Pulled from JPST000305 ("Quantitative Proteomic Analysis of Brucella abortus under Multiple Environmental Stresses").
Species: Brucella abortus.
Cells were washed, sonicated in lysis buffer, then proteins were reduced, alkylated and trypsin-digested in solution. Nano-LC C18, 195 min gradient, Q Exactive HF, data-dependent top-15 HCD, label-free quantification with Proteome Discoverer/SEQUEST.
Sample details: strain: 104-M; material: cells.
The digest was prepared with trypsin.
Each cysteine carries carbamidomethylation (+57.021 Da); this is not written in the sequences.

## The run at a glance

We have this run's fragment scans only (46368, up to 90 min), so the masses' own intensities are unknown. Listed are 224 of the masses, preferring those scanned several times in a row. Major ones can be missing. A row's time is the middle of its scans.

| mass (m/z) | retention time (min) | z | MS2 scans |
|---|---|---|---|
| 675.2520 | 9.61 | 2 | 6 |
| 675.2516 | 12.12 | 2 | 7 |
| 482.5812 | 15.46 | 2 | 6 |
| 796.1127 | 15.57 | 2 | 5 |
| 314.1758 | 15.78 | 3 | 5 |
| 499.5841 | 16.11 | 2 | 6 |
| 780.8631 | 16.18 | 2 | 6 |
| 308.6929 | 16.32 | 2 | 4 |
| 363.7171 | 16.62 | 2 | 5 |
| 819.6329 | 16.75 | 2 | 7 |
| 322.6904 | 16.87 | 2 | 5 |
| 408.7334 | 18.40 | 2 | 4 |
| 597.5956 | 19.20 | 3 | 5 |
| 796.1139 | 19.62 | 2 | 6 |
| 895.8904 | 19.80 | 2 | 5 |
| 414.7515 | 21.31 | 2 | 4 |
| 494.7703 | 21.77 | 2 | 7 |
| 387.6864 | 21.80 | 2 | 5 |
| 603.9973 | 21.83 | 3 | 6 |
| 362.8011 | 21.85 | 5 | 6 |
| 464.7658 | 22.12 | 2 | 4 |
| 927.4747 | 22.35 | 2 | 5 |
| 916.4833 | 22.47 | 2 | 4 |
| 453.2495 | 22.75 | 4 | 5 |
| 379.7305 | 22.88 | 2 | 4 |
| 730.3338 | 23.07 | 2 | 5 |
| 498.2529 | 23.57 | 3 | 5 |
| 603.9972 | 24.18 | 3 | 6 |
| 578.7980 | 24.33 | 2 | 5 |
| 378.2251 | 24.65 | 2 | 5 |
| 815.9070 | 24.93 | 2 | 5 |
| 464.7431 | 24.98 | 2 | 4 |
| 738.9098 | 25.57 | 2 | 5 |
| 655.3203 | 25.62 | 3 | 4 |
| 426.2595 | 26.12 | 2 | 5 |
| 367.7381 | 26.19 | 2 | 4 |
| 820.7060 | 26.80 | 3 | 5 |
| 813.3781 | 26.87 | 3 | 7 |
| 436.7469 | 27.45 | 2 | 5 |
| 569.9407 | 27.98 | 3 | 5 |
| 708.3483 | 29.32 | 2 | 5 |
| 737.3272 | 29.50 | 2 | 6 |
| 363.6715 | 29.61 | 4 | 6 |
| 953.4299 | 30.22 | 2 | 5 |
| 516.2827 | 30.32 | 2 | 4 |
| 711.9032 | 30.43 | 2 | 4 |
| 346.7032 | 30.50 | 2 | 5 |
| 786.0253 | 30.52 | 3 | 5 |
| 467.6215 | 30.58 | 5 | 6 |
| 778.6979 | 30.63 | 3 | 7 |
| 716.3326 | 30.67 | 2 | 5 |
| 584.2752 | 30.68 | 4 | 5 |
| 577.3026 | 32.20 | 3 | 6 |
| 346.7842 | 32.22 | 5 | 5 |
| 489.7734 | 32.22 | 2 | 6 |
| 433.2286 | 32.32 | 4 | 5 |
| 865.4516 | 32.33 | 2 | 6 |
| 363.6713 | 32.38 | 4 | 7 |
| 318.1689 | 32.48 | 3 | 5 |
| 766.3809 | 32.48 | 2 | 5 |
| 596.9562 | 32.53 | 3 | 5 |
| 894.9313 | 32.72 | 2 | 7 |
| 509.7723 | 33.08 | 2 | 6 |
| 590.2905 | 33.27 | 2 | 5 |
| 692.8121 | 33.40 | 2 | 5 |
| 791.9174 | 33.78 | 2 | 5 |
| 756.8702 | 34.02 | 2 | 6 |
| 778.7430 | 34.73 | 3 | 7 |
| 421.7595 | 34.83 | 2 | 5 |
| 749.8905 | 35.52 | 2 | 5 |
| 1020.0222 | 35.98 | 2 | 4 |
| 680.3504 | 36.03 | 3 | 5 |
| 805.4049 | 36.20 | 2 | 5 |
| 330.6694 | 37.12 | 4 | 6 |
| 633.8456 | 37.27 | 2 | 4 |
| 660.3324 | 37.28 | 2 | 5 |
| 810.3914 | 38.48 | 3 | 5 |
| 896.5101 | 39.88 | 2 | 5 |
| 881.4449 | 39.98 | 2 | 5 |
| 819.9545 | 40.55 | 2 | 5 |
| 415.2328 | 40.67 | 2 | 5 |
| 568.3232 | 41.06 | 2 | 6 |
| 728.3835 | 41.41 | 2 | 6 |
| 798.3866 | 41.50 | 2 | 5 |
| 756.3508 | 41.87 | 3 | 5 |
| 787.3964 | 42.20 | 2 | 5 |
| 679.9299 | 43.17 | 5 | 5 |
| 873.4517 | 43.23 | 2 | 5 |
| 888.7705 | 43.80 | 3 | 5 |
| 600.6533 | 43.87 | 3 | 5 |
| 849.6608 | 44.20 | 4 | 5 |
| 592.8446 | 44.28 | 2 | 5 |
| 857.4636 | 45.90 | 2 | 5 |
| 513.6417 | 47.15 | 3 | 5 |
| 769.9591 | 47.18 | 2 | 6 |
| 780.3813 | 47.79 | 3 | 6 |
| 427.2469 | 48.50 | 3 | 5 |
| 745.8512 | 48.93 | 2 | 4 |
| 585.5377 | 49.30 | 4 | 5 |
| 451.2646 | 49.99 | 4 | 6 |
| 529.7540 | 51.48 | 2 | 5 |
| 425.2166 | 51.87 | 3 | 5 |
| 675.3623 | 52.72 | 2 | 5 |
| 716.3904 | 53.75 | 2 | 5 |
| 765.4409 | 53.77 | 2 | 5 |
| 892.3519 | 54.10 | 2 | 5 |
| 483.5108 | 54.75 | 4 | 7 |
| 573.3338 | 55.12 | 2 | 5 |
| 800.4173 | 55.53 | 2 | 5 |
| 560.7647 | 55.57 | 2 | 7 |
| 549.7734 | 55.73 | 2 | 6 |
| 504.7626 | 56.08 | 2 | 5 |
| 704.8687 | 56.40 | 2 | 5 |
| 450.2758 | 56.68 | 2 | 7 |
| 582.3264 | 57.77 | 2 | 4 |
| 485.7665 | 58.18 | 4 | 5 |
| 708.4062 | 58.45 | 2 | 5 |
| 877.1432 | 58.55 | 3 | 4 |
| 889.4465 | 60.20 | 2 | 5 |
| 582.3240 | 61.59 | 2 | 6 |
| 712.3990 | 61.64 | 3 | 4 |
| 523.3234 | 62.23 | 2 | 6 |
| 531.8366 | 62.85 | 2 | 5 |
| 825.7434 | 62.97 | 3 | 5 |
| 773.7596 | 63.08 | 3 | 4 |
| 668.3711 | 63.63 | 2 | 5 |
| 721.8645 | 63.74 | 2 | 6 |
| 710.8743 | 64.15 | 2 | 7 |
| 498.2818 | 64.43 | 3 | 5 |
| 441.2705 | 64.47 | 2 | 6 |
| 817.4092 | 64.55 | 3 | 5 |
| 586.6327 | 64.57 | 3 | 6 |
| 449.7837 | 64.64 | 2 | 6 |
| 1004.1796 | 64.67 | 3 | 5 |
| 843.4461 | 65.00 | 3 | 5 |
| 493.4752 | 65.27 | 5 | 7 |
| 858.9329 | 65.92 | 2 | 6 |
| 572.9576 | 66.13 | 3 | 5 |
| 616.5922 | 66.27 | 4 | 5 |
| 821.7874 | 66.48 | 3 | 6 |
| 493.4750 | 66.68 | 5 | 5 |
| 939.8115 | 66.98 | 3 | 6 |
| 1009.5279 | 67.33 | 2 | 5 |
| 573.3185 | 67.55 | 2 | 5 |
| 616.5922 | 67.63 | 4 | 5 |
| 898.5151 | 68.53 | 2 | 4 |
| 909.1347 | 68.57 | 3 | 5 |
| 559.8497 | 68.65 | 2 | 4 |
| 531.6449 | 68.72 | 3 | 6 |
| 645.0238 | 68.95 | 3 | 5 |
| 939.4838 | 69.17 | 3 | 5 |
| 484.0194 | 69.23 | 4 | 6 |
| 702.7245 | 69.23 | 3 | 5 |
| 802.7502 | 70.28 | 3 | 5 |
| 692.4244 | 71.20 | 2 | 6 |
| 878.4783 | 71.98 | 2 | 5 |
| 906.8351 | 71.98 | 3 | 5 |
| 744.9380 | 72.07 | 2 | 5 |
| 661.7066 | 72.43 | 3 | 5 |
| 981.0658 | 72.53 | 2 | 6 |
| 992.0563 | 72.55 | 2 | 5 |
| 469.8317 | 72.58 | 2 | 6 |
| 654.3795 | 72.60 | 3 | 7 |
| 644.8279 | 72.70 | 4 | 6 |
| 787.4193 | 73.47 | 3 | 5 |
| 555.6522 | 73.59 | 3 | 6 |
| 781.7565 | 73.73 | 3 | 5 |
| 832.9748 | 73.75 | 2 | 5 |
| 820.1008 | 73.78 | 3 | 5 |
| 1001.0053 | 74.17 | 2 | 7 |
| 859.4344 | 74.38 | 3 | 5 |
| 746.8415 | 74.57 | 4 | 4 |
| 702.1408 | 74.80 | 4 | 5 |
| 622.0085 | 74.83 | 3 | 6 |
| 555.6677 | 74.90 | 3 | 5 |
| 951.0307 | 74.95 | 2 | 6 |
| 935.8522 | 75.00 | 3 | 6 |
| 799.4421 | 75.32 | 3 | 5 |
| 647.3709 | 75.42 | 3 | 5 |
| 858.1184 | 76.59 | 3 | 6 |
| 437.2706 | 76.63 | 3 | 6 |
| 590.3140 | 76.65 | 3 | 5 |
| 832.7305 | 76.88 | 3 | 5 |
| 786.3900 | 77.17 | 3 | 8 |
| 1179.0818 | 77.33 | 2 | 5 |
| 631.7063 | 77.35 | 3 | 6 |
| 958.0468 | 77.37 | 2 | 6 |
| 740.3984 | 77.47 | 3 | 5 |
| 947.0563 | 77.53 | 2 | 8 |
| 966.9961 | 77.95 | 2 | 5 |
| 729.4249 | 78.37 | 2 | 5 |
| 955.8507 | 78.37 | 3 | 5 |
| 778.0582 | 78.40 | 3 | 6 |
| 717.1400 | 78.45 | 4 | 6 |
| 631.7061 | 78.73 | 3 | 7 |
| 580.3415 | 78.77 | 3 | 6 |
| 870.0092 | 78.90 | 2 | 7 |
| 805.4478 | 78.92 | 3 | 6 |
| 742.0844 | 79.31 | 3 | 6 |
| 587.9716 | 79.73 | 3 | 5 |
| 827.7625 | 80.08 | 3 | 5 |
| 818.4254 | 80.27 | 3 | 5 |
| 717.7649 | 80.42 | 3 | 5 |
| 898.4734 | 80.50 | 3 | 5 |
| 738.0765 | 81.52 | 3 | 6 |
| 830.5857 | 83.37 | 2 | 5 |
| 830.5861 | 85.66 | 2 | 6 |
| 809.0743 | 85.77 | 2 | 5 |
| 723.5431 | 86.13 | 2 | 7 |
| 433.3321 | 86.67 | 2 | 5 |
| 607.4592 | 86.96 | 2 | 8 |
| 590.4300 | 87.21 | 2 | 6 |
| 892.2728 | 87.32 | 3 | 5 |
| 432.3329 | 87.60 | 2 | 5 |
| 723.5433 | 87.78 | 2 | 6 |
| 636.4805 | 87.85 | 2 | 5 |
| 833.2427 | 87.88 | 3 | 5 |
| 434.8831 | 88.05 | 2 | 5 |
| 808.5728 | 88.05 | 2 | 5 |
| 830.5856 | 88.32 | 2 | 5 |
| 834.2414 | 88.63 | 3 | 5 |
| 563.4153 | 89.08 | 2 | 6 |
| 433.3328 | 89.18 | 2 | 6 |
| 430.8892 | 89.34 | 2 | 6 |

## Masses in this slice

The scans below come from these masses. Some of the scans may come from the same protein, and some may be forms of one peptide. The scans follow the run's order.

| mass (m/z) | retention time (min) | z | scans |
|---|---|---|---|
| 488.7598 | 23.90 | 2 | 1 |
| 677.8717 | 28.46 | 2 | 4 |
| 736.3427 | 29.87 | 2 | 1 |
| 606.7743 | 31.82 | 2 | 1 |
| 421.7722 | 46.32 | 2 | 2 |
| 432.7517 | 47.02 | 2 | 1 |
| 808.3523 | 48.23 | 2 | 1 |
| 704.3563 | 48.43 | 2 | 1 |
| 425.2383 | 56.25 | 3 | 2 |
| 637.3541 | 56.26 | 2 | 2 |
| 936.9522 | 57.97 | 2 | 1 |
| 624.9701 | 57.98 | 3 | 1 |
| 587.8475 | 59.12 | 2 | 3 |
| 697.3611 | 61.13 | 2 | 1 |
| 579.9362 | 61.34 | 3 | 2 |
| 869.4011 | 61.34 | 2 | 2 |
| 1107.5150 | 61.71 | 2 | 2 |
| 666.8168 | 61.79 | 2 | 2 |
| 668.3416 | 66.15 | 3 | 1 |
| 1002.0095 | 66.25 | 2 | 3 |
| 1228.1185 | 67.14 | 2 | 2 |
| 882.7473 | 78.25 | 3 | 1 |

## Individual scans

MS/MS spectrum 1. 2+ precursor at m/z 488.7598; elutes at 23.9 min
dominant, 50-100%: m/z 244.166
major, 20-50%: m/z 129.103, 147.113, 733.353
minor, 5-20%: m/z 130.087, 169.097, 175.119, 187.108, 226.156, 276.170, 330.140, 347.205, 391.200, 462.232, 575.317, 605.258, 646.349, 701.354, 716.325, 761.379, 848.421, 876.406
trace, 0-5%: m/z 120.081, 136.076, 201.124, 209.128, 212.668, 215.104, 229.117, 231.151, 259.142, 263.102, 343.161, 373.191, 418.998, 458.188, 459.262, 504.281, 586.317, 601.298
Putative peptide: KFDINDPK
Assignment confidence: 99%
Next best: none in contention
Fragment ions: y(1) (147.113) | y(2) (244.166) | y(5) (586.317) | y(6) (701.354) | y(7) (848.421) | b(2) (276.170) | b(3) (391.200) | b(4) (504.281) | b(6) (733.353) | y(1)-H2O (129.103) | y(1)-NH3 (130.087) | y(2)-H2O (226.156) | b(2)-NH3 (259.142) | b(3)-H2O (373.191) | b(5)-NH3 (601.298) | b(6)-NH3 (716.325) | internal DI-CO (201.124) | internal DI (229.117) | internal FD (263.102) | internal DIN (343.161) | internal DIND (458.188) | F immonium (120.081)

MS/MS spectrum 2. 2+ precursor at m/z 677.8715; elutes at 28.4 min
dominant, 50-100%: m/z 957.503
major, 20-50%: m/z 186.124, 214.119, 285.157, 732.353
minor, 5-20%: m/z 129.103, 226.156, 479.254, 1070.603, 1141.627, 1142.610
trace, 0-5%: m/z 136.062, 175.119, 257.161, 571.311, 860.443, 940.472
Putative peptide: NVALPKPTETER
Assignment confidence: 99%
Next best: none in contention
Fragment ions: y(1) (175.119) | y(6) (732.353) | y(7) (860.443) | y(8) (957.503) | y(8)(2+) (479.254) | y(10) (1141.627) | y(10)(2+) (571.311) | b(2) (214.119) | b(3) (285.157) | y(8)-NH3 (940.472) | a(2) (186.124) | a(3) (257.161) | internal PK (226.156)

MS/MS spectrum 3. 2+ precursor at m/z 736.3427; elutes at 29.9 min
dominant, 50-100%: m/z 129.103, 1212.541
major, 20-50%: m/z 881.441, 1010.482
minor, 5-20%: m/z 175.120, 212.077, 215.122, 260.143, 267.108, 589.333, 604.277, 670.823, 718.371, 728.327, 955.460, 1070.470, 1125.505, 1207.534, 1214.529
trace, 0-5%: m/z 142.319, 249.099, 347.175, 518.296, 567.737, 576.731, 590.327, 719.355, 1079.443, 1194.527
Putative peptide: MKSDEYEATLER
Assignment confidence: 99%
Next best: none in contention
Fragment ions: y(1) (175.120) | y(4) (518.296) | y(5) (589.333) | y(6) (718.371) | y(7) (881.441) | y(8) (1010.482) | y(9) (1125.505) | y(10) (1212.541) | y(11)(2+) (670.823) | b(2) (260.143) | b(3) (347.175) | y(10)-H2O (1194.527)

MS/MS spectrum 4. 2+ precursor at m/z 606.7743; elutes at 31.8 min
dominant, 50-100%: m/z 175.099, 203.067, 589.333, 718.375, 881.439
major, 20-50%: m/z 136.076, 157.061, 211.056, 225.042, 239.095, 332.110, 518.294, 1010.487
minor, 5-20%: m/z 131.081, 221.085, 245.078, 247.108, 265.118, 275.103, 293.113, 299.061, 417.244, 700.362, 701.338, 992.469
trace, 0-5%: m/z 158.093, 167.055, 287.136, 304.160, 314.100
Against scan 3, this peptide measures about 259.14 Da lighter. Recurring here: scan 3's y(4), y(5), y(6), y(7) and y(8).
Putative peptide: SDEYEATLER
Assignment confidence: 99%
Next best: none in contention
Fragment ions: y(2) (304.160) | y(3) (417.244) | y(4) (518.294) | y(5) (589.333) | y(6) (718.375) | y(7) (881.439) | y(8) (1010.487) | b(2) (203.067) | b(3) (332.110) | y(1)-NH3 (158.093) | y(2)-NH3 (287.136) | y(6)-H2O (700.362) | y(8)-H2O (992.469) | b(3)-H2O (314.100) | internal DE (245.078) | internal EY-CO (265.118) | internal EY-H2O (275.103) | internal EY (293.113) | Y immonium (136.076)

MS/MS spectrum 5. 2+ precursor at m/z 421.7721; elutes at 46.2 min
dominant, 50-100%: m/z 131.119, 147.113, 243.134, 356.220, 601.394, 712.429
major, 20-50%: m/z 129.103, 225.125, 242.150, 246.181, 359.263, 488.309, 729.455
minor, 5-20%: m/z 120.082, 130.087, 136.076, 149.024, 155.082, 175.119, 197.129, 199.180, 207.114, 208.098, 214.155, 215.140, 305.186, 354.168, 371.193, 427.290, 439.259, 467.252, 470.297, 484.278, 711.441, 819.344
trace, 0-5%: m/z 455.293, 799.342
Putative peptide: LQIELVK
Assignment confidence: 99%
Next best: none in contention
Fragment ions: y(1) (147.113) | y(2) (246.181) | y(3) (359.263) | y(4) (488.309) | y(5) (601.394) | y(6) (729.455) | b(2) (242.150) | b(4) (484.278) | y(1)-H2O (129.103) | y(1)-NH3 (130.087) | y(4)-H2O (470.297) | y(6)-H2O (711.441) | y(6)-NH3 (712.429) | b(2)-NH3 (225.125) | b(4)-NH3 (467.252) | a(2) (214.155) | internal IE-CO (215.140) | internal IE (243.134) | internal IEL (356.220) | internal QIE (371.193)

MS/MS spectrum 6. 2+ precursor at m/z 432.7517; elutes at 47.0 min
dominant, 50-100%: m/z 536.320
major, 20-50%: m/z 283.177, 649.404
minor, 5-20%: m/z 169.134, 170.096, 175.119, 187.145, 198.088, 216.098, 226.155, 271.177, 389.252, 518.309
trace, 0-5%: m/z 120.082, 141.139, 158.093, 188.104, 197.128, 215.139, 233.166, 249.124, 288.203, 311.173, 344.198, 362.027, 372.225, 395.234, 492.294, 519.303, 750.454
Putative peptide: GGTIFTIR
Assignment confidence: 99%
Next best: none in contention
Fragment ions: y(1) (175.119) | y(2) (288.203) | y(3) (389.252) | y(4) (536.320) | y(5) (649.404) | y(6) (750.454) | b(3) (216.098) | y(1)-NH3 (158.093) | y(2)-NH3 (271.177) | y(3)-NH3 (372.225) | y(4)-H2O (518.309) | y(7)-H2O(2+) (395.234) | b(3)-H2O (198.088) | b(4)-H2O (311.173) | a(3) (188.104) | internal TI-CO (187.145) | internal TI-H2O (197.128) | internal TI (215.139) | internal FT (249.124) | F immonium (120.082)

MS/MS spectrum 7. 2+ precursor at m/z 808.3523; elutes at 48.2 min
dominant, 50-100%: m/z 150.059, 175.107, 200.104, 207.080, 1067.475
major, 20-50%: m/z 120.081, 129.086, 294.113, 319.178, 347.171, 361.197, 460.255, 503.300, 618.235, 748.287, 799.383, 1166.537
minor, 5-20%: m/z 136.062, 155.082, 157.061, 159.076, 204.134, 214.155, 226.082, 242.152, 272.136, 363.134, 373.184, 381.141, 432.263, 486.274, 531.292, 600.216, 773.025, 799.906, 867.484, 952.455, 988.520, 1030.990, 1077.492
Putative peptide: GAAFLASNSEEASSSGM
Assignment confidence: 99%
Next best: none in contention
Fragment ions: y(1) (150.059) | y(2) (207.080) | y(3) (294.113) | y(4) (381.141) | b(3) (200.104) | b(4) (347.171) | b(5) (460.255) | b(6) (531.292) | b(11) (1077.492) | y(4)-H2O (363.134) | a(4) (319.178) | a(5) (432.263) | a(6) (503.300) | internal AS (159.076) | F immonium (120.081)

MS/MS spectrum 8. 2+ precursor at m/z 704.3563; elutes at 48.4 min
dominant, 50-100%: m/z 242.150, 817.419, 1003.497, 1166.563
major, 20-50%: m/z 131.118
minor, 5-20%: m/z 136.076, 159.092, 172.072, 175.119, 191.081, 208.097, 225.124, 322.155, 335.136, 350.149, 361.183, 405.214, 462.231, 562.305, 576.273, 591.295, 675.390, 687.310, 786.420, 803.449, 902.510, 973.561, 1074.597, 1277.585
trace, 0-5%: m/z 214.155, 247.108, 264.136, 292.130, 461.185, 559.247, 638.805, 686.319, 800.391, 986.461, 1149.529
Putative peptide: LQYWLQNTGER
Assignment confidence: 99%
Next best: none in contention
Fragment ions: y(1) (175.119) | y(3) (361.183) | y(4) (462.231) | y(5) (576.273) | y(7) (817.419) | y(8) (1003.497) | y(9) (1166.563) | b(2) (242.150) | b(3) (405.214) | b(4) (591.295) | y(5)-NH3 (559.247) | y(6)-H2O (686.319) | y(6)-NH3 (687.310) | y(7)-NH3 (800.391) | y(9)-NH3 (1149.529) | y(10)-NH3 (1277.585) | y(10)-H2O(2+) (638.805) | b(2)-NH3 (225.124) | a(2) (214.155) | internal QY-CO (264.136) | internal QY (292.130) | internal YW-CO (322.155) | internal YW (350.149) | Y immonium (136.076) | W immonium (159.092)
Likely co-fragmented peptide: NGYTAVQLGVGMAK (2+), giving b(2) (172.072) | b(3) (335.136) | y(6) (562.305) | y(7) (675.390) | y(8) (803.449) | y(9) (902.510) | y(11) (1074.597)

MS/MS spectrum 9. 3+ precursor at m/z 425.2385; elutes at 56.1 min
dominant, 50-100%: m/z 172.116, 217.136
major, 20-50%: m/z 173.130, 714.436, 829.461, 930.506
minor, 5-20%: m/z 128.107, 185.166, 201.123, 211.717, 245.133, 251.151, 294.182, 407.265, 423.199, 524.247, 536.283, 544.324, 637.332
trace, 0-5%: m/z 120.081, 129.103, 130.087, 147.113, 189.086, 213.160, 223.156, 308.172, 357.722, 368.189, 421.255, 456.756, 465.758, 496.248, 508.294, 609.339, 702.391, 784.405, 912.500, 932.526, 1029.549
Putative peptide: MIVTDGIHLFK
Assignment confidence: 99%
Next best: none in contention
Fragment ions: y(1) (147.113) | y(2) (294.182) | y(3) (407.265) | y(4) (544.324) | y(6) (714.436) | y(6)(2+) (357.722) | y(7) (829.461) | y(8) (930.506) | y(8)(2+) (465.758) | b(2) (245.133) | y(1)-H2O (129.103) | y(1)-NH3 (130.087) | y(8)-H2O (912.500) | y(8)-H2O(2+) (456.756) | a(2) (217.136) | internal VT-CO (173.130) | internal IV-CO (185.166) | internal VT (201.123) | internal IV (213.160) | internal IH-CO (223.156) | internal IH (251.151) | internal GIH (308.172) | internal GIHL (421.255) | internal DGIH (423.199) | F immonium (120.081)

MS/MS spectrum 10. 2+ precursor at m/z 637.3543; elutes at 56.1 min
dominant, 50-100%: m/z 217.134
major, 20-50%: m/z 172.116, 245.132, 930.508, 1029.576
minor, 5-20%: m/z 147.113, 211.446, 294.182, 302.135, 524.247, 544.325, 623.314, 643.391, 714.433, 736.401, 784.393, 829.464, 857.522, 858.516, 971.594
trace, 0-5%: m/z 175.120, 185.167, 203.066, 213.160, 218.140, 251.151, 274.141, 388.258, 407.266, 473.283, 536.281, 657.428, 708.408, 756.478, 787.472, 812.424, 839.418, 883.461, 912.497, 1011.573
The same neutral mass as scan 9, at another charge and at about the same time. The peaks in common include scan 9's b(2), y(1), y(2), y(3), y(4), y(6), y(7) and y(8).
Putative peptide: MIVTDGIHLFK
Assignment confidence: 99%
Next best: none in contention
Fragment ions: y(1) (147.113) | y(2) (294.182) | y(3) (407.266) | y(4) (544.325) | y(6) (714.433) | y(7) (829.464) | y(8) (930.508) | y(9) (1029.576) | b(2) (245.132) | y(7)-NH3 (812.424) | y(8)-H2O (912.497) | y(9)-H2O (1011.573) | a(2) (217.134) | internal IV-CO (185.167) | internal IV (213.160) | internal IH (251.151) | a(2) iso1 (218.140)

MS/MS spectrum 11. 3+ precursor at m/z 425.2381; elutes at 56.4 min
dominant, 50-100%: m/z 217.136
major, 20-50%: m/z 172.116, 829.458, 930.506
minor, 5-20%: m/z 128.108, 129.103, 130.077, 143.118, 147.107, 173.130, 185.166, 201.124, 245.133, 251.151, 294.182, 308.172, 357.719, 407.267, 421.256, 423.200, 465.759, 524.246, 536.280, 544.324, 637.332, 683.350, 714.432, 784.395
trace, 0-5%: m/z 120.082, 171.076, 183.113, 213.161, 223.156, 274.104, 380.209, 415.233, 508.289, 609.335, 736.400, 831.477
The same precursor as scan 9 and at about the same time. Recurring here: scan 9's y(2), y(3), y(4), y(6), y(6)(2+), y(7), y(8) and y(8)(2+).
Putative peptide: MIVTDGIHLFK
Assignment confidence: 99%
Next best: none in contention
Fragment ions: y(2) (294.182) | y(3) (407.267) | y(4) (544.324) | y(6) (714.432) | y(6)(2+) (357.719) | y(7) (829.458) | y(7)(2+) (415.233) | y(8) (930.506) | y(8)(2+) (465.759) | b(2) (245.133) | y(1)-H2O (129.103) | a(2) (217.136) | internal VT-CO (173.130) | internal VT-H2O (183.113) | internal IV-CO (185.166) | internal VT (201.124) | internal IV (213.161) | internal IH-CO (223.156) | internal IH (251.151) | internal TDG (274.104) | internal GIH (308.172) | internal GIHL (421.256) | internal DGIH (423.200) | F immonium (120.082)

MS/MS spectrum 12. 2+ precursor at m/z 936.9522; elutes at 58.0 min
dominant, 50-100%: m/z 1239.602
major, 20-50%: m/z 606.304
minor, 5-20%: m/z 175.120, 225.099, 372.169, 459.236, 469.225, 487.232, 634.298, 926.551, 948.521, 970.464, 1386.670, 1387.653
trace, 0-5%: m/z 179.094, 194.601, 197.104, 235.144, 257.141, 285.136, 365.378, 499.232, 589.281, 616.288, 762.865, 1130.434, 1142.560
Putative peptide: YVSHFPTAGEFVTFDR
Assignment confidence: 90%
Next best: none in contention
Fragment ions: y(1) (175.120) | y(8) (970.464) | y(10) (1142.560) | y(11) (1239.602) | y(12) (1386.670) | b(4) (487.232) | b(5) (634.298) | b(4)-H2O (469.225) | b(5)-H2O (616.288) | a(2) (235.144) | a(4) (459.236) | a(5) (606.304) | internal SH-CO (197.104) | internal SH (225.099) | internal HF-CO (257.141) | internal HF (285.136) | internal SHF (372.169)

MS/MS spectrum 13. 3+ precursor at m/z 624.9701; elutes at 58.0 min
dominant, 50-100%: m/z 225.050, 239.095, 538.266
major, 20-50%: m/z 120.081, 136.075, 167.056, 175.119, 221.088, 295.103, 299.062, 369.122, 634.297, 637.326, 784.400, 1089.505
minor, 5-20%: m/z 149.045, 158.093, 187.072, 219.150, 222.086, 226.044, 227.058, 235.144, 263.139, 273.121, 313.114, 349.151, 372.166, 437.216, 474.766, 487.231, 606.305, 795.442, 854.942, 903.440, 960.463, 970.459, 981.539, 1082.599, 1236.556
The same neutral mass as scan 12, at another charge and at about the same time. Recurring here: scan 12's b(4), b(5), y(1) and y(8).
Putative peptide: YVSHFPTAGEFVTFDR
Assignment confidence: 99%
Next best: none in contention
Fragment ions: y(1) (175.119) | y(3) (437.216) | y(4) (538.266) | y(5) (637.326) | y(6) (784.400) | y(8) (970.459) | b(2) (263.139) | b(4) (487.231) | b(5) (634.297) | b(8) (903.440) | b(9) (960.463) | b(10) (1089.505) | b(11) (1236.556) | y(1)-NH3 (158.093) | y(2)-NH3 (273.121) | a(2) (235.144) | a(5) (606.305) | internal GE (187.072) | internal SHF (372.166) | F immonium (120.081) | Y immonium (136.075)

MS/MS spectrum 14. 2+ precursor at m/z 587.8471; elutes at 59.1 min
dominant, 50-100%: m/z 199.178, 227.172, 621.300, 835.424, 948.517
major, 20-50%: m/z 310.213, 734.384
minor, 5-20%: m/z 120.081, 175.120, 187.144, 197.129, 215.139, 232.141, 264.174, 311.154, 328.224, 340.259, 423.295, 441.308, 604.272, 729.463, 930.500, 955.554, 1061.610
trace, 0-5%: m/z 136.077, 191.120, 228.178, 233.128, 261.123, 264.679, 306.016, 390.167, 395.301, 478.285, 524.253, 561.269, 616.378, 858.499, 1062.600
Putative peptide: ILLTLPYEGR
Assignment confidence: 99%
Next best: none in contention
Fragment ions: y(1) (175.120) | y(2) (232.141) | y(4) (524.253) | y(5) (621.300) | y(5)(2+) (311.154) | y(6) (734.384) | y(7) (835.424) | y(8) (948.517) | y(9) (1061.610) | b(2) (227.172) | b(3) (340.259) | b(4) (441.308) | y(5)-NH3 (604.272) | y(8)-H2O (930.500) | b(4)-H2O (423.295) | a(2) (199.178) | internal LT-CO (187.144) | internal LT-H2O (197.129) | internal LT (215.139) | internal PY-CO (233.128) | internal PY (261.123) | internal LLT-H2O (310.213) | internal LLT (328.224) | internal PYE (390.167) | Y immonium (136.077)

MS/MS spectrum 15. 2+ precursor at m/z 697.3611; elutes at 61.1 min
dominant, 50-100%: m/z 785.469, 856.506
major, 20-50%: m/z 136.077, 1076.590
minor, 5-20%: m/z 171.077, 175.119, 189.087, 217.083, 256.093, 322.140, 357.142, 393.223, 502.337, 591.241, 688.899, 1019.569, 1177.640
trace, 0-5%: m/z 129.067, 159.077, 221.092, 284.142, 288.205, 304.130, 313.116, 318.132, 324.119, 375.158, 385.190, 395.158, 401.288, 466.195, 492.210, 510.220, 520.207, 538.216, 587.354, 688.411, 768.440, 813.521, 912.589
Putative peptide: TDTGYAPWTIIR
Assignment confidence: 99%
Next best: none in contention
Fragment ions: y(1) (175.119) | y(2) (288.205) | y(3) (401.288) | y(4) (502.337) | y(5) (688.411) | y(6) (785.469) | y(7) (856.506) | y(8) (1019.569) | y(9) (1076.590) | y(10) (1177.640) | b(2) (217.083) | b(3) (318.132) | b(5) (538.216) | y(6)-NH3 (768.440) | b(4)-H2O (357.142) | b(5)-H2O (520.207) | b(6)-H2O (591.241) | a(2) (189.087) | a(5) (510.220) | internal TG (159.077) | internal GY (221.092) | internal PW (284.142) | internal TGY-H2O (304.130) | internal TGY (322.140) | internal PWT (385.190) | Y immonium (136.077)

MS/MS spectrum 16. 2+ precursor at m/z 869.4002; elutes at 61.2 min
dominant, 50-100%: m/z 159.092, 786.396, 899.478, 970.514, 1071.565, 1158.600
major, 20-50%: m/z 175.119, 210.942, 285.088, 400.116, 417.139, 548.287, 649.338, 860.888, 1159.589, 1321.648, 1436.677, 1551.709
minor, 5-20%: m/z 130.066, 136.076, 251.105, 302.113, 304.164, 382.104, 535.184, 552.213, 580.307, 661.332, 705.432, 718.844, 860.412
Putative peptide: WDDYSTALHTMLER
Assignment confidence: 99%
Next best: none in contention
Fragment ions: y(1) (175.119) | y(2) (304.164) | y(4) (548.287) | y(5) (649.338) | y(6) (786.396) | y(7) (899.478) | y(8) (970.514) | y(9) (1071.565) | y(10) (1158.600) | y(11) (1321.648) | y(11)(2+) (661.332) | y(12) (1436.677) | y(12)(2+) (718.844) | y(13) (1551.709) | b(2) (302.113) | b(3) (417.139) | p-NH3(2+) (860.888) | internal YS (251.105) | Y immonium (136.076) | W immonium (159.092)

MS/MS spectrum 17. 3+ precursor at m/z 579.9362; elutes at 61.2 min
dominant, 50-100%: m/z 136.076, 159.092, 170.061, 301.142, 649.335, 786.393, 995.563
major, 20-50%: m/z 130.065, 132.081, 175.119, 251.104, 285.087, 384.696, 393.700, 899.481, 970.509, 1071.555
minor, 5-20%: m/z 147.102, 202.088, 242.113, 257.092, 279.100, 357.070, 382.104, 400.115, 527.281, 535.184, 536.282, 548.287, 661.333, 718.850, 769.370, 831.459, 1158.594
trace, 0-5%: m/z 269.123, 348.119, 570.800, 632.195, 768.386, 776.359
Same neutral mass as scan 16, in a different charge state and at about the same time. Recurring here: that scan's y(5), y(6), y(7), y(8), y(9), y(10), y(11)(2+) and y(12)(2+).
Putative peptide: WDDYSTALHTMLER
Assignment confidence: 99%
Next best: none in contention
Fragment ions: y(1) (175.119) | y(4) (548.287) | y(5) (649.335) | y(6) (786.393) | y(6)(2+) (393.700) | y(7) (899.481) | y(8) (970.509) | y(9) (1071.555) | y(9)(2+) (536.282) | y(10) (1158.594) | y(11)(2+) (661.333) | y(12)(2+) (718.850) | y(13)(2+) (776.359) | y(6)-H2O (768.386) | y(6)-NH3 (769.370) | y(6)-H2O(2+) (384.696) | y(9)-H2O(2+) (527.281) | y(10)-H2O(2+) (570.800) | internal YS (251.104) | internal DY (279.100) | Y immonium (136.076) | W immonium (159.092)

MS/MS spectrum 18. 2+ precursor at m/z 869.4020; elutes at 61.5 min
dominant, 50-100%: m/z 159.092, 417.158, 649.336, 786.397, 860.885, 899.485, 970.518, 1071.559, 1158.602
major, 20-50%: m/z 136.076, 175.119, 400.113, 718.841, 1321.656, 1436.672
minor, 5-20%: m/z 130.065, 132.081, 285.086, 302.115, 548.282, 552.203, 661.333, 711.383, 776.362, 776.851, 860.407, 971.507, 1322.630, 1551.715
The same neutral mass as scan 17, in a different charge state and at about the same time. The peaks in common include scan 17's y(6), y(7), y(8), y(9), y(10), y(11)(2+), y(12)(2+) and y(13)(2+).
Putative peptide: WDDYSTALHTMLER
Assignment confidence: 99%
Next best: none in contention
Fragment ions: y(1) (175.119) | y(4) (548.282) | y(5) (649.336) | y(6) (786.397) | y(7) (899.485) | y(8) (970.518) | y(9) (1071.559) | y(10) (1158.602) | y(11) (1321.656) | y(11)(2+) (661.333) | y(12) (1436.672) | y(12)(2+) (718.841) | y(13) (1551.715) | y(13)(2+) (776.362) | b(2) (302.115) | p-H2O(2+) (860.407) | p-NH3(2+) (860.885) | Y immonium (136.076) | W immonium (159.092)

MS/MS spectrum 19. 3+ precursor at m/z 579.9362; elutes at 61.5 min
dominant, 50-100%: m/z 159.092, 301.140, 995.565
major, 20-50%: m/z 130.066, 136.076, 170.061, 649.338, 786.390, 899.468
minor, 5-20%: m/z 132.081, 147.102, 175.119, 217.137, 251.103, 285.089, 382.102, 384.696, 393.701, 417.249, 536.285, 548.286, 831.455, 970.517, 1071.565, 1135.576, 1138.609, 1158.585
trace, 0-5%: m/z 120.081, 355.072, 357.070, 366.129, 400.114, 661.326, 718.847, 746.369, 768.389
The same precursor as scan 17 and at about the same time. The peaks in common include that scan's y(6)(2+), y(7), y(8), y(9), y(9)(2+), y(10), y(11)(2+) and y(12)(2+).
Putative peptide: WDDYSTALHTMLER
Assignment confidence: 99%
Next best: none in contention
Fragment ions: y(1) (175.119) | y(3) (417.249) | y(4) (548.286) | y(5) (649.338) | y(6) (786.390) | y(6)(2+) (393.701) | y(7) (899.468) | y(8) (970.517) | y(9) (1071.565) | y(9)(2+) (536.285) | y(10) (1158.585) | y(11)(2+) (661.326) | y(12)(2+) (718.847) | y(6)-H2O (768.389) | y(6)-H2O(2+) (384.696) | internal YS (251.103) | internal DYS (366.129) | Y immonium (136.076) | W immonium (159.092)

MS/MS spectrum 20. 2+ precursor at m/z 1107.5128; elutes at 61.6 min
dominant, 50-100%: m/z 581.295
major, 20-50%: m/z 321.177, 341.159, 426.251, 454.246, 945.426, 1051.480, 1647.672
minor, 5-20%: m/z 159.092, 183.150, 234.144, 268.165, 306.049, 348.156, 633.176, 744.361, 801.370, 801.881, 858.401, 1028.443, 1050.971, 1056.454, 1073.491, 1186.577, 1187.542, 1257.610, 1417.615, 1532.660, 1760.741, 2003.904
Putative peptide: LPGWIDDCALQSGGYPYSSK
Assignment confidence: 99%
Next best: none in contention
Fragment ions: y(2) (234.144) | y(3) (321.177) | y(5) (581.295) | y(6) (744.361) | y(7) (801.370) | y(8) (858.401) | y(9) (945.426) | y(10) (1073.491) | y(11) (1186.577) | y(12) (1257.610) | y(13) (1417.615) | y(14) (1532.660) | y(15) (1647.672) | y(18) (2003.904) | y(19)(2+) (1050.971) | b(3) (268.165) | b(4) (454.246) | b(9) (1028.443) | y(10)-NH3 (1056.454) | a(2) (183.150) | a(4) (426.251) | internal PGW (341.159) | internal PYS (348.156) | W immonium (159.092) | y(19)(2+) iso1 (1051.480)

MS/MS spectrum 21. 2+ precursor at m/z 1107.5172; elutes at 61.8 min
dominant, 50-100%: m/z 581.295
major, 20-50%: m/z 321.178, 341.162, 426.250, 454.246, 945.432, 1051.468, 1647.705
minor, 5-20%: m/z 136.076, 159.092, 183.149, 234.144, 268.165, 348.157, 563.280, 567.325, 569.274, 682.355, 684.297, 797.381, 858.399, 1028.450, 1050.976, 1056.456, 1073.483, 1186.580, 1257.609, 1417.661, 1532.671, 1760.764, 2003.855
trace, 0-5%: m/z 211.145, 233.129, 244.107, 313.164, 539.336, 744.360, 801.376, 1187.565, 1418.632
The same precursor as scan 20 and at about the same time. Recurring here: scan 20's y(8), y(9), y(10), y(11), y(12), y(14), y(15) and y(19)(2+).
Putative peptide: LPGWIDDCALQSGGYPYSSK
Assignment confidence: 99%
Next best: none in contention
Fragment ions: y(2) (234.144) | y(3) (321.178) | y(5) (581.295) | y(6) (744.360) | y(7) (801.376) | y(8) (858.399) | y(9) (945.432) | y(10) (1073.483) | y(11) (1186.580) | y(12) (1257.609) | y(13) (1417.661) | y(14) (1532.671) | y(15) (1647.705) | y(16) (1760.764) | y(18) (2003.855) | y(19)(2+) (1050.976) | b(2) (211.145) | b(3) (268.165) | b(4) (454.246) | b(5) (567.325) | b(6) (682.355) | b(7) (797.381) | b(9) (1028.450) | y(5)-H2O (563.280) | y(10)-NH3 (1056.456) | a(2) (183.149) | a(4) (426.250) | a(5) (539.336) | internal GW (244.107) | internal PGW (341.162) | internal PYS (348.157) | internal PGWID (569.274) | internal PGWIDD (684.297) | Y immonium (136.076) | W immonium (159.092)

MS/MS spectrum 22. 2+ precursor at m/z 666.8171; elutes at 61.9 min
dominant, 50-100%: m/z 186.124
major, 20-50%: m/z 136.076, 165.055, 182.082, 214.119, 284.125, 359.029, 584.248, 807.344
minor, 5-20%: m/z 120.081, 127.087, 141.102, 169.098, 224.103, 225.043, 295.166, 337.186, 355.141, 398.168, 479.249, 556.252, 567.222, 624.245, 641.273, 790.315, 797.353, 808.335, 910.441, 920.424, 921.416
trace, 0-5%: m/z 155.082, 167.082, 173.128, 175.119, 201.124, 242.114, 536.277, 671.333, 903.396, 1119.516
Putative peptide: NVPGENWGPSLY
Assignment confidence: 80%
Next best: none in contention
Fragment ions: y(1) (182.082) | y(2) (295.166) | y(4) (479.249) | y(5) (536.277) | y(10) (1119.516) | b(2) (214.119) | b(7) (797.353) | a(2) (186.124) | internal GPS-H2O (224.103) | internal GPS (242.114) | internal PGE (284.125) | internal PGEN (398.168) | internal PGENW (584.248) | internal PGENWG (641.273) | Y immonium (136.076)

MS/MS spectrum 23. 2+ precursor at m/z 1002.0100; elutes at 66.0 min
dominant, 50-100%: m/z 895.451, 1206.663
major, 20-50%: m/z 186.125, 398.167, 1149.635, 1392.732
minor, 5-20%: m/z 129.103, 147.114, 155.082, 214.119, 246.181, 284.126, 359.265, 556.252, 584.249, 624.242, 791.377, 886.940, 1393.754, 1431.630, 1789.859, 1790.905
Putative peptide: NVPGENWGPSLYCAVIVK
Assignment confidence: 90%
Next best: none in contention
Fragment ions: y(1) (147.114) | y(2) (246.181) | y(3) (359.265) | y(10) (1149.635) | y(11) (1206.663) | y(12) (1392.732) | y(16)(2+) (895.451) | b(2) (214.119) | y(1)-H2O (129.103) | y(16)-NH3(2+) (886.940) | a(2) (186.125) | internal PG (155.082) | internal PGE (284.126) | internal PGEN (398.167) | internal PGENW (584.249)

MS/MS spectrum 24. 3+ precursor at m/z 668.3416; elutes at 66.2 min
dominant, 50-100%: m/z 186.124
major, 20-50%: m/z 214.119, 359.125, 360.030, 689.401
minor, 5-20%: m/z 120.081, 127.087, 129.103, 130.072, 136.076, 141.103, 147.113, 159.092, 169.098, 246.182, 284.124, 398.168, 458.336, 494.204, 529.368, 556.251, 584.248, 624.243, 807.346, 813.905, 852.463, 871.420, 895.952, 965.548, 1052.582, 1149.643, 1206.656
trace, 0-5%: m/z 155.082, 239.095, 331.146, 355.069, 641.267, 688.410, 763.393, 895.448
The same neutral mass as scan 23, in a different charge state and at about the same time. Recurring here: that scan's b(2), y(1), y(2), y(10), y(11) and y(16)(2+).
Putative peptide: NVPGENWGPSLYCAVIVK
Assignment confidence: 99%
Next best: none in contention
Fragment ions: y(1) (147.113) | y(2) (246.182) | y(4) (458.336) | y(5) (529.368) | y(6) (689.401) | y(7) (852.463) | y(8) (965.548) | y(9) (1052.582) | y(10) (1149.643) | y(11) (1206.656) | y(16)(2+) (895.448) | b(2) (214.119) | y(1)-H2O (129.103) | a(2) (186.124) | internal PG-CO (127.087) | internal PG (155.082) | internal PGE (284.124) | internal CAV (331.146) | internal PGEN (398.168) | internal YCAV (494.204) | internal PGENW (584.248) | internal PGENWG (641.267) | Y immonium (136.076) | W immonium (159.092) | y(16)(2+) iso1 (895.952)

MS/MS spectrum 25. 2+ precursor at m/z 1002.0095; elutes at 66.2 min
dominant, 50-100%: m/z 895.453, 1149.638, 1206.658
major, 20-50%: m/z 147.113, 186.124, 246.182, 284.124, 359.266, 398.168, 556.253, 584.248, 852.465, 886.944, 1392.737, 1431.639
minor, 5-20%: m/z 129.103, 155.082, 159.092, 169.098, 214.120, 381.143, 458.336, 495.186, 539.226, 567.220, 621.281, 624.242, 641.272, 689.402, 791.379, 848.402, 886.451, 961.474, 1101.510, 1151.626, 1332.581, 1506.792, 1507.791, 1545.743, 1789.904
The same precursor as scan 23 and at about the same time. Recurring here: scan 23's b(2), y(1), y(2), y(3), y(10), y(11), y(12) and y(16)(2+).
Putative peptide: NVPGENWGPSLYCAVIVK
Assignment confidence: 99%
Next best: none in contention
Fragment ions: y(1) (147.113) | y(2) (246.182) | y(3) (359.266) | y(4) (458.336) | y(6) (689.402) | y(7) (852.465) | y(10) (1149.638) | y(11) (1206.658) | y(12) (1392.737) | y(13) (1506.792) | y(16) (1789.904) | y(16)(2+) (895.453) | b(2) (214.120) | y(1)-H2O (129.103) | y(16)-H2O(2+) (886.451) | y(16)-NH3(2+) (886.944) | a(2) (186.124) | internal PG (155.082) | internal PGE (284.124) | internal PGEN (398.168) | internal PGENW (584.248) | internal PGENWG (641.272) | W immonium (159.092) | y(13) iso1 (1507.791)

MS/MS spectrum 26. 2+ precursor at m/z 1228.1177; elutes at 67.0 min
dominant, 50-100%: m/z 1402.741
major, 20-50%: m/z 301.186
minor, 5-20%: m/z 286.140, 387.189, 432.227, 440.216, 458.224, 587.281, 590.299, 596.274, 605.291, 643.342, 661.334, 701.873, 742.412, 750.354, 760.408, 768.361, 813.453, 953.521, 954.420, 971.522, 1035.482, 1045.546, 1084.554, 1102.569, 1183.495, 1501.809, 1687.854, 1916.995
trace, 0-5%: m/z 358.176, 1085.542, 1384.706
Putative peptide: ATGEVFYGEVPPYSVVVAGTMPGK
Assignment confidence: 90%
Next best: none in contention
Fragment ions: y(3) (301.186) | y(4) (432.227) | y(6) (590.299) | y(7) (661.334) | y(8) (760.408) | y(14) (1402.741) | y(14)(2+) (701.873) | y(15) (1501.809) | y(17) (1687.854) | b(5) (458.224) | b(6) (605.291) | b(7) (768.361) | b(9) (954.420) | y(15)-H2O(2+) (742.412) | b(5)-H2O (440.216) | b(6)-H2O (587.281) | b(7)-H2O (750.354) | b(10)-H2O (1035.482) | internal GEV (286.140) | internal PPY (358.176) | internal TGEV (387.189) | internal PPYSVV (643.342)

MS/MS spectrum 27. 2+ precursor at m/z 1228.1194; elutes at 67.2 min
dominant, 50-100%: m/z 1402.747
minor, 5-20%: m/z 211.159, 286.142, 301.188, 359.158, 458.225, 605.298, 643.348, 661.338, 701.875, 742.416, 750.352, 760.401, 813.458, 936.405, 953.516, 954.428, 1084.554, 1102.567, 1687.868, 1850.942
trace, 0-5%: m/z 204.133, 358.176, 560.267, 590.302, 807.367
The same precursor as scan 26 and at about the same time. Recurring here: that scan's b(9), y(3), y(6), y(7), y(8), y(14), y(14)(2+) and y(17).
Putative peptide: ATGEVFYGEVPPYSVVVAGTMPGK
Assignment confidence: 90%
Next best: none in contention
Fragment ions: y(2) (204.133) | y(3) (301.188) | y(6) (590.302) | y(7) (661.338) | y(8) (760.401) | y(14) (1402.747) | y(14)(2+) (701.875) | y(17) (1687.868) | y(18) (1850.942) | b(4) (359.158) | b(5) (458.225) | b(6) (605.298) | b(9) (954.428) | y(15)-H2O(2+) (742.416) | b(7)-H2O (750.352) | b(8)-H2O (807.367) | b(9)-H2O (936.405) | internal GEV (286.142) | internal PPY (358.176) | internal PPYSVV (643.348)

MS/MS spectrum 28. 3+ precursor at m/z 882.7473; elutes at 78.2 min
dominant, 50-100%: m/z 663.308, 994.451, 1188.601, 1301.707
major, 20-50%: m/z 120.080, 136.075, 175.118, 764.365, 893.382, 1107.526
Putative peptide: VMGFCTPQQLETFLTETPDFER
Assignment confidence: 90%
Next best: none in contention
Fragment ions: y(1) (175.118) | y(5) (663.308) | y(6) (764.365) | y(7) (893.382) | y(8) (994.451) | y(9) (1107.526) | F immonium (120.080)

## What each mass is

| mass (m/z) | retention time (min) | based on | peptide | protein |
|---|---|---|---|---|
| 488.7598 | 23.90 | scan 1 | KFDINDPK | ADP/GDP-polyphosphate phosphotransferase (Q57F61) |
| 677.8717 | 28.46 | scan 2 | NVALPKPTETER | ADP/GDP-polyphosphate phosphotransferase (Q57F61) |
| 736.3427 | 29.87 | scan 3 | MKSDEYEATLER | ADP/GDP-polyphosphate phosphotransferase (Q57F61) |
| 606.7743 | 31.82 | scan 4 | SDEYEATLER | ADP/GDP-polyphosphate phosphotransferase (Q57F61) |
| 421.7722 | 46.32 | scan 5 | LQIELVK | ADP/GDP-polyphosphate phosphotransferase (Q57F61) |
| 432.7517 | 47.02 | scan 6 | GGTIFTIR | ADP/GDP-polyphosphate phosphotransferase (Q57F61) |
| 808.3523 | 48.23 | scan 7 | GAAFLASNSEEASSSGM | ADP/GDP-polyphosphate phosphotransferase (Q57F61) |
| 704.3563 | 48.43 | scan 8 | LQYWLQNTGER | ADP/GDP-polyphosphate phosphotransferase (Q57F61) |
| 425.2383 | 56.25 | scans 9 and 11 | MIVTDGIHLFK | ADP/GDP-polyphosphate phosphotransferase (Q57F61) |
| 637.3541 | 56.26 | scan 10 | MIVTDGIHLFK | ADP/GDP-polyphosphate phosphotransferase (Q57F61) |
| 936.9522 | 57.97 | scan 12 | YVSHFPTAGEFVTFDR | ADP/GDP-polyphosphate phosphotransferase (Q57F61) |
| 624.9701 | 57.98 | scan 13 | YVSHFPTAGEFVTFDR | ADP/GDP-polyphosphate phosphotransferase (Q57F61) |
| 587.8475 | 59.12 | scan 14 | ILLTLPYEGR | ADP/GDP-polyphosphate phosphotransferase (Q57F61) |
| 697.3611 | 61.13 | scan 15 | TDTGYAPWTIIR | ADP/GDP-polyphosphate phosphotransferase (Q57F61) |
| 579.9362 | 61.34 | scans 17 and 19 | WDDYSTALHTMLER | ADP/GDP-polyphosphate phosphotransferase (Q57F61) |
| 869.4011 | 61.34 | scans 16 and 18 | WDDYSTALHTMLER | ADP/GDP-polyphosphate phosphotransferase (Q57F61) |
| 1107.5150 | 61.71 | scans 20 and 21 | LPGWIDDCALQSGGYPYSSK | ADP/GDP-polyphosphate phosphotransferase (Q57F61) |
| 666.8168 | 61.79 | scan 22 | NVPGENWGPSLY (uncertain) | dapD, if the peptide is right |
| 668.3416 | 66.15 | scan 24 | NVPGENWGPSLYCAVIVK | dapD |
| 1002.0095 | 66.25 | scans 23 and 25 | NVPGENWGPSLYCAVIVK | dapD |
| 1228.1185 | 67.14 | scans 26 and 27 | ATGEVFYGEVPPYSVVVAGTMPGK | dapD |
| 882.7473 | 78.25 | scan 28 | VMGFCTPQQLETFLTETPDFER | ADP/GDP-polyphosphate phosphotransferase (Q57F61) |

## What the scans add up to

- Scans 1, 2, 3, 4, 5, 6, 7, 8, 9, 10, 11, 12, 13, 14, 15, 16, 17, 18, 19, 20, 21 and 28: 15 peptides of ADP/GDP-polyphosphate phosphotransferase (BruAb1_0323, Q57F61). These scans cover residues 35-92, 106-113, 123-134, 142-157, 168-200, 238-263, 278-287 and 303-319 of its 319 residues.
- Scans 23, 24, 25, 26 and 27: 2 peptides of 2,3,4,5-tetrahydropyridine-2,6-dicarboxylate N-succinyltransferase (dapD, Q576T5). These scans cover residues 225-266 of its 284 residues. Scan 22 may belong here too.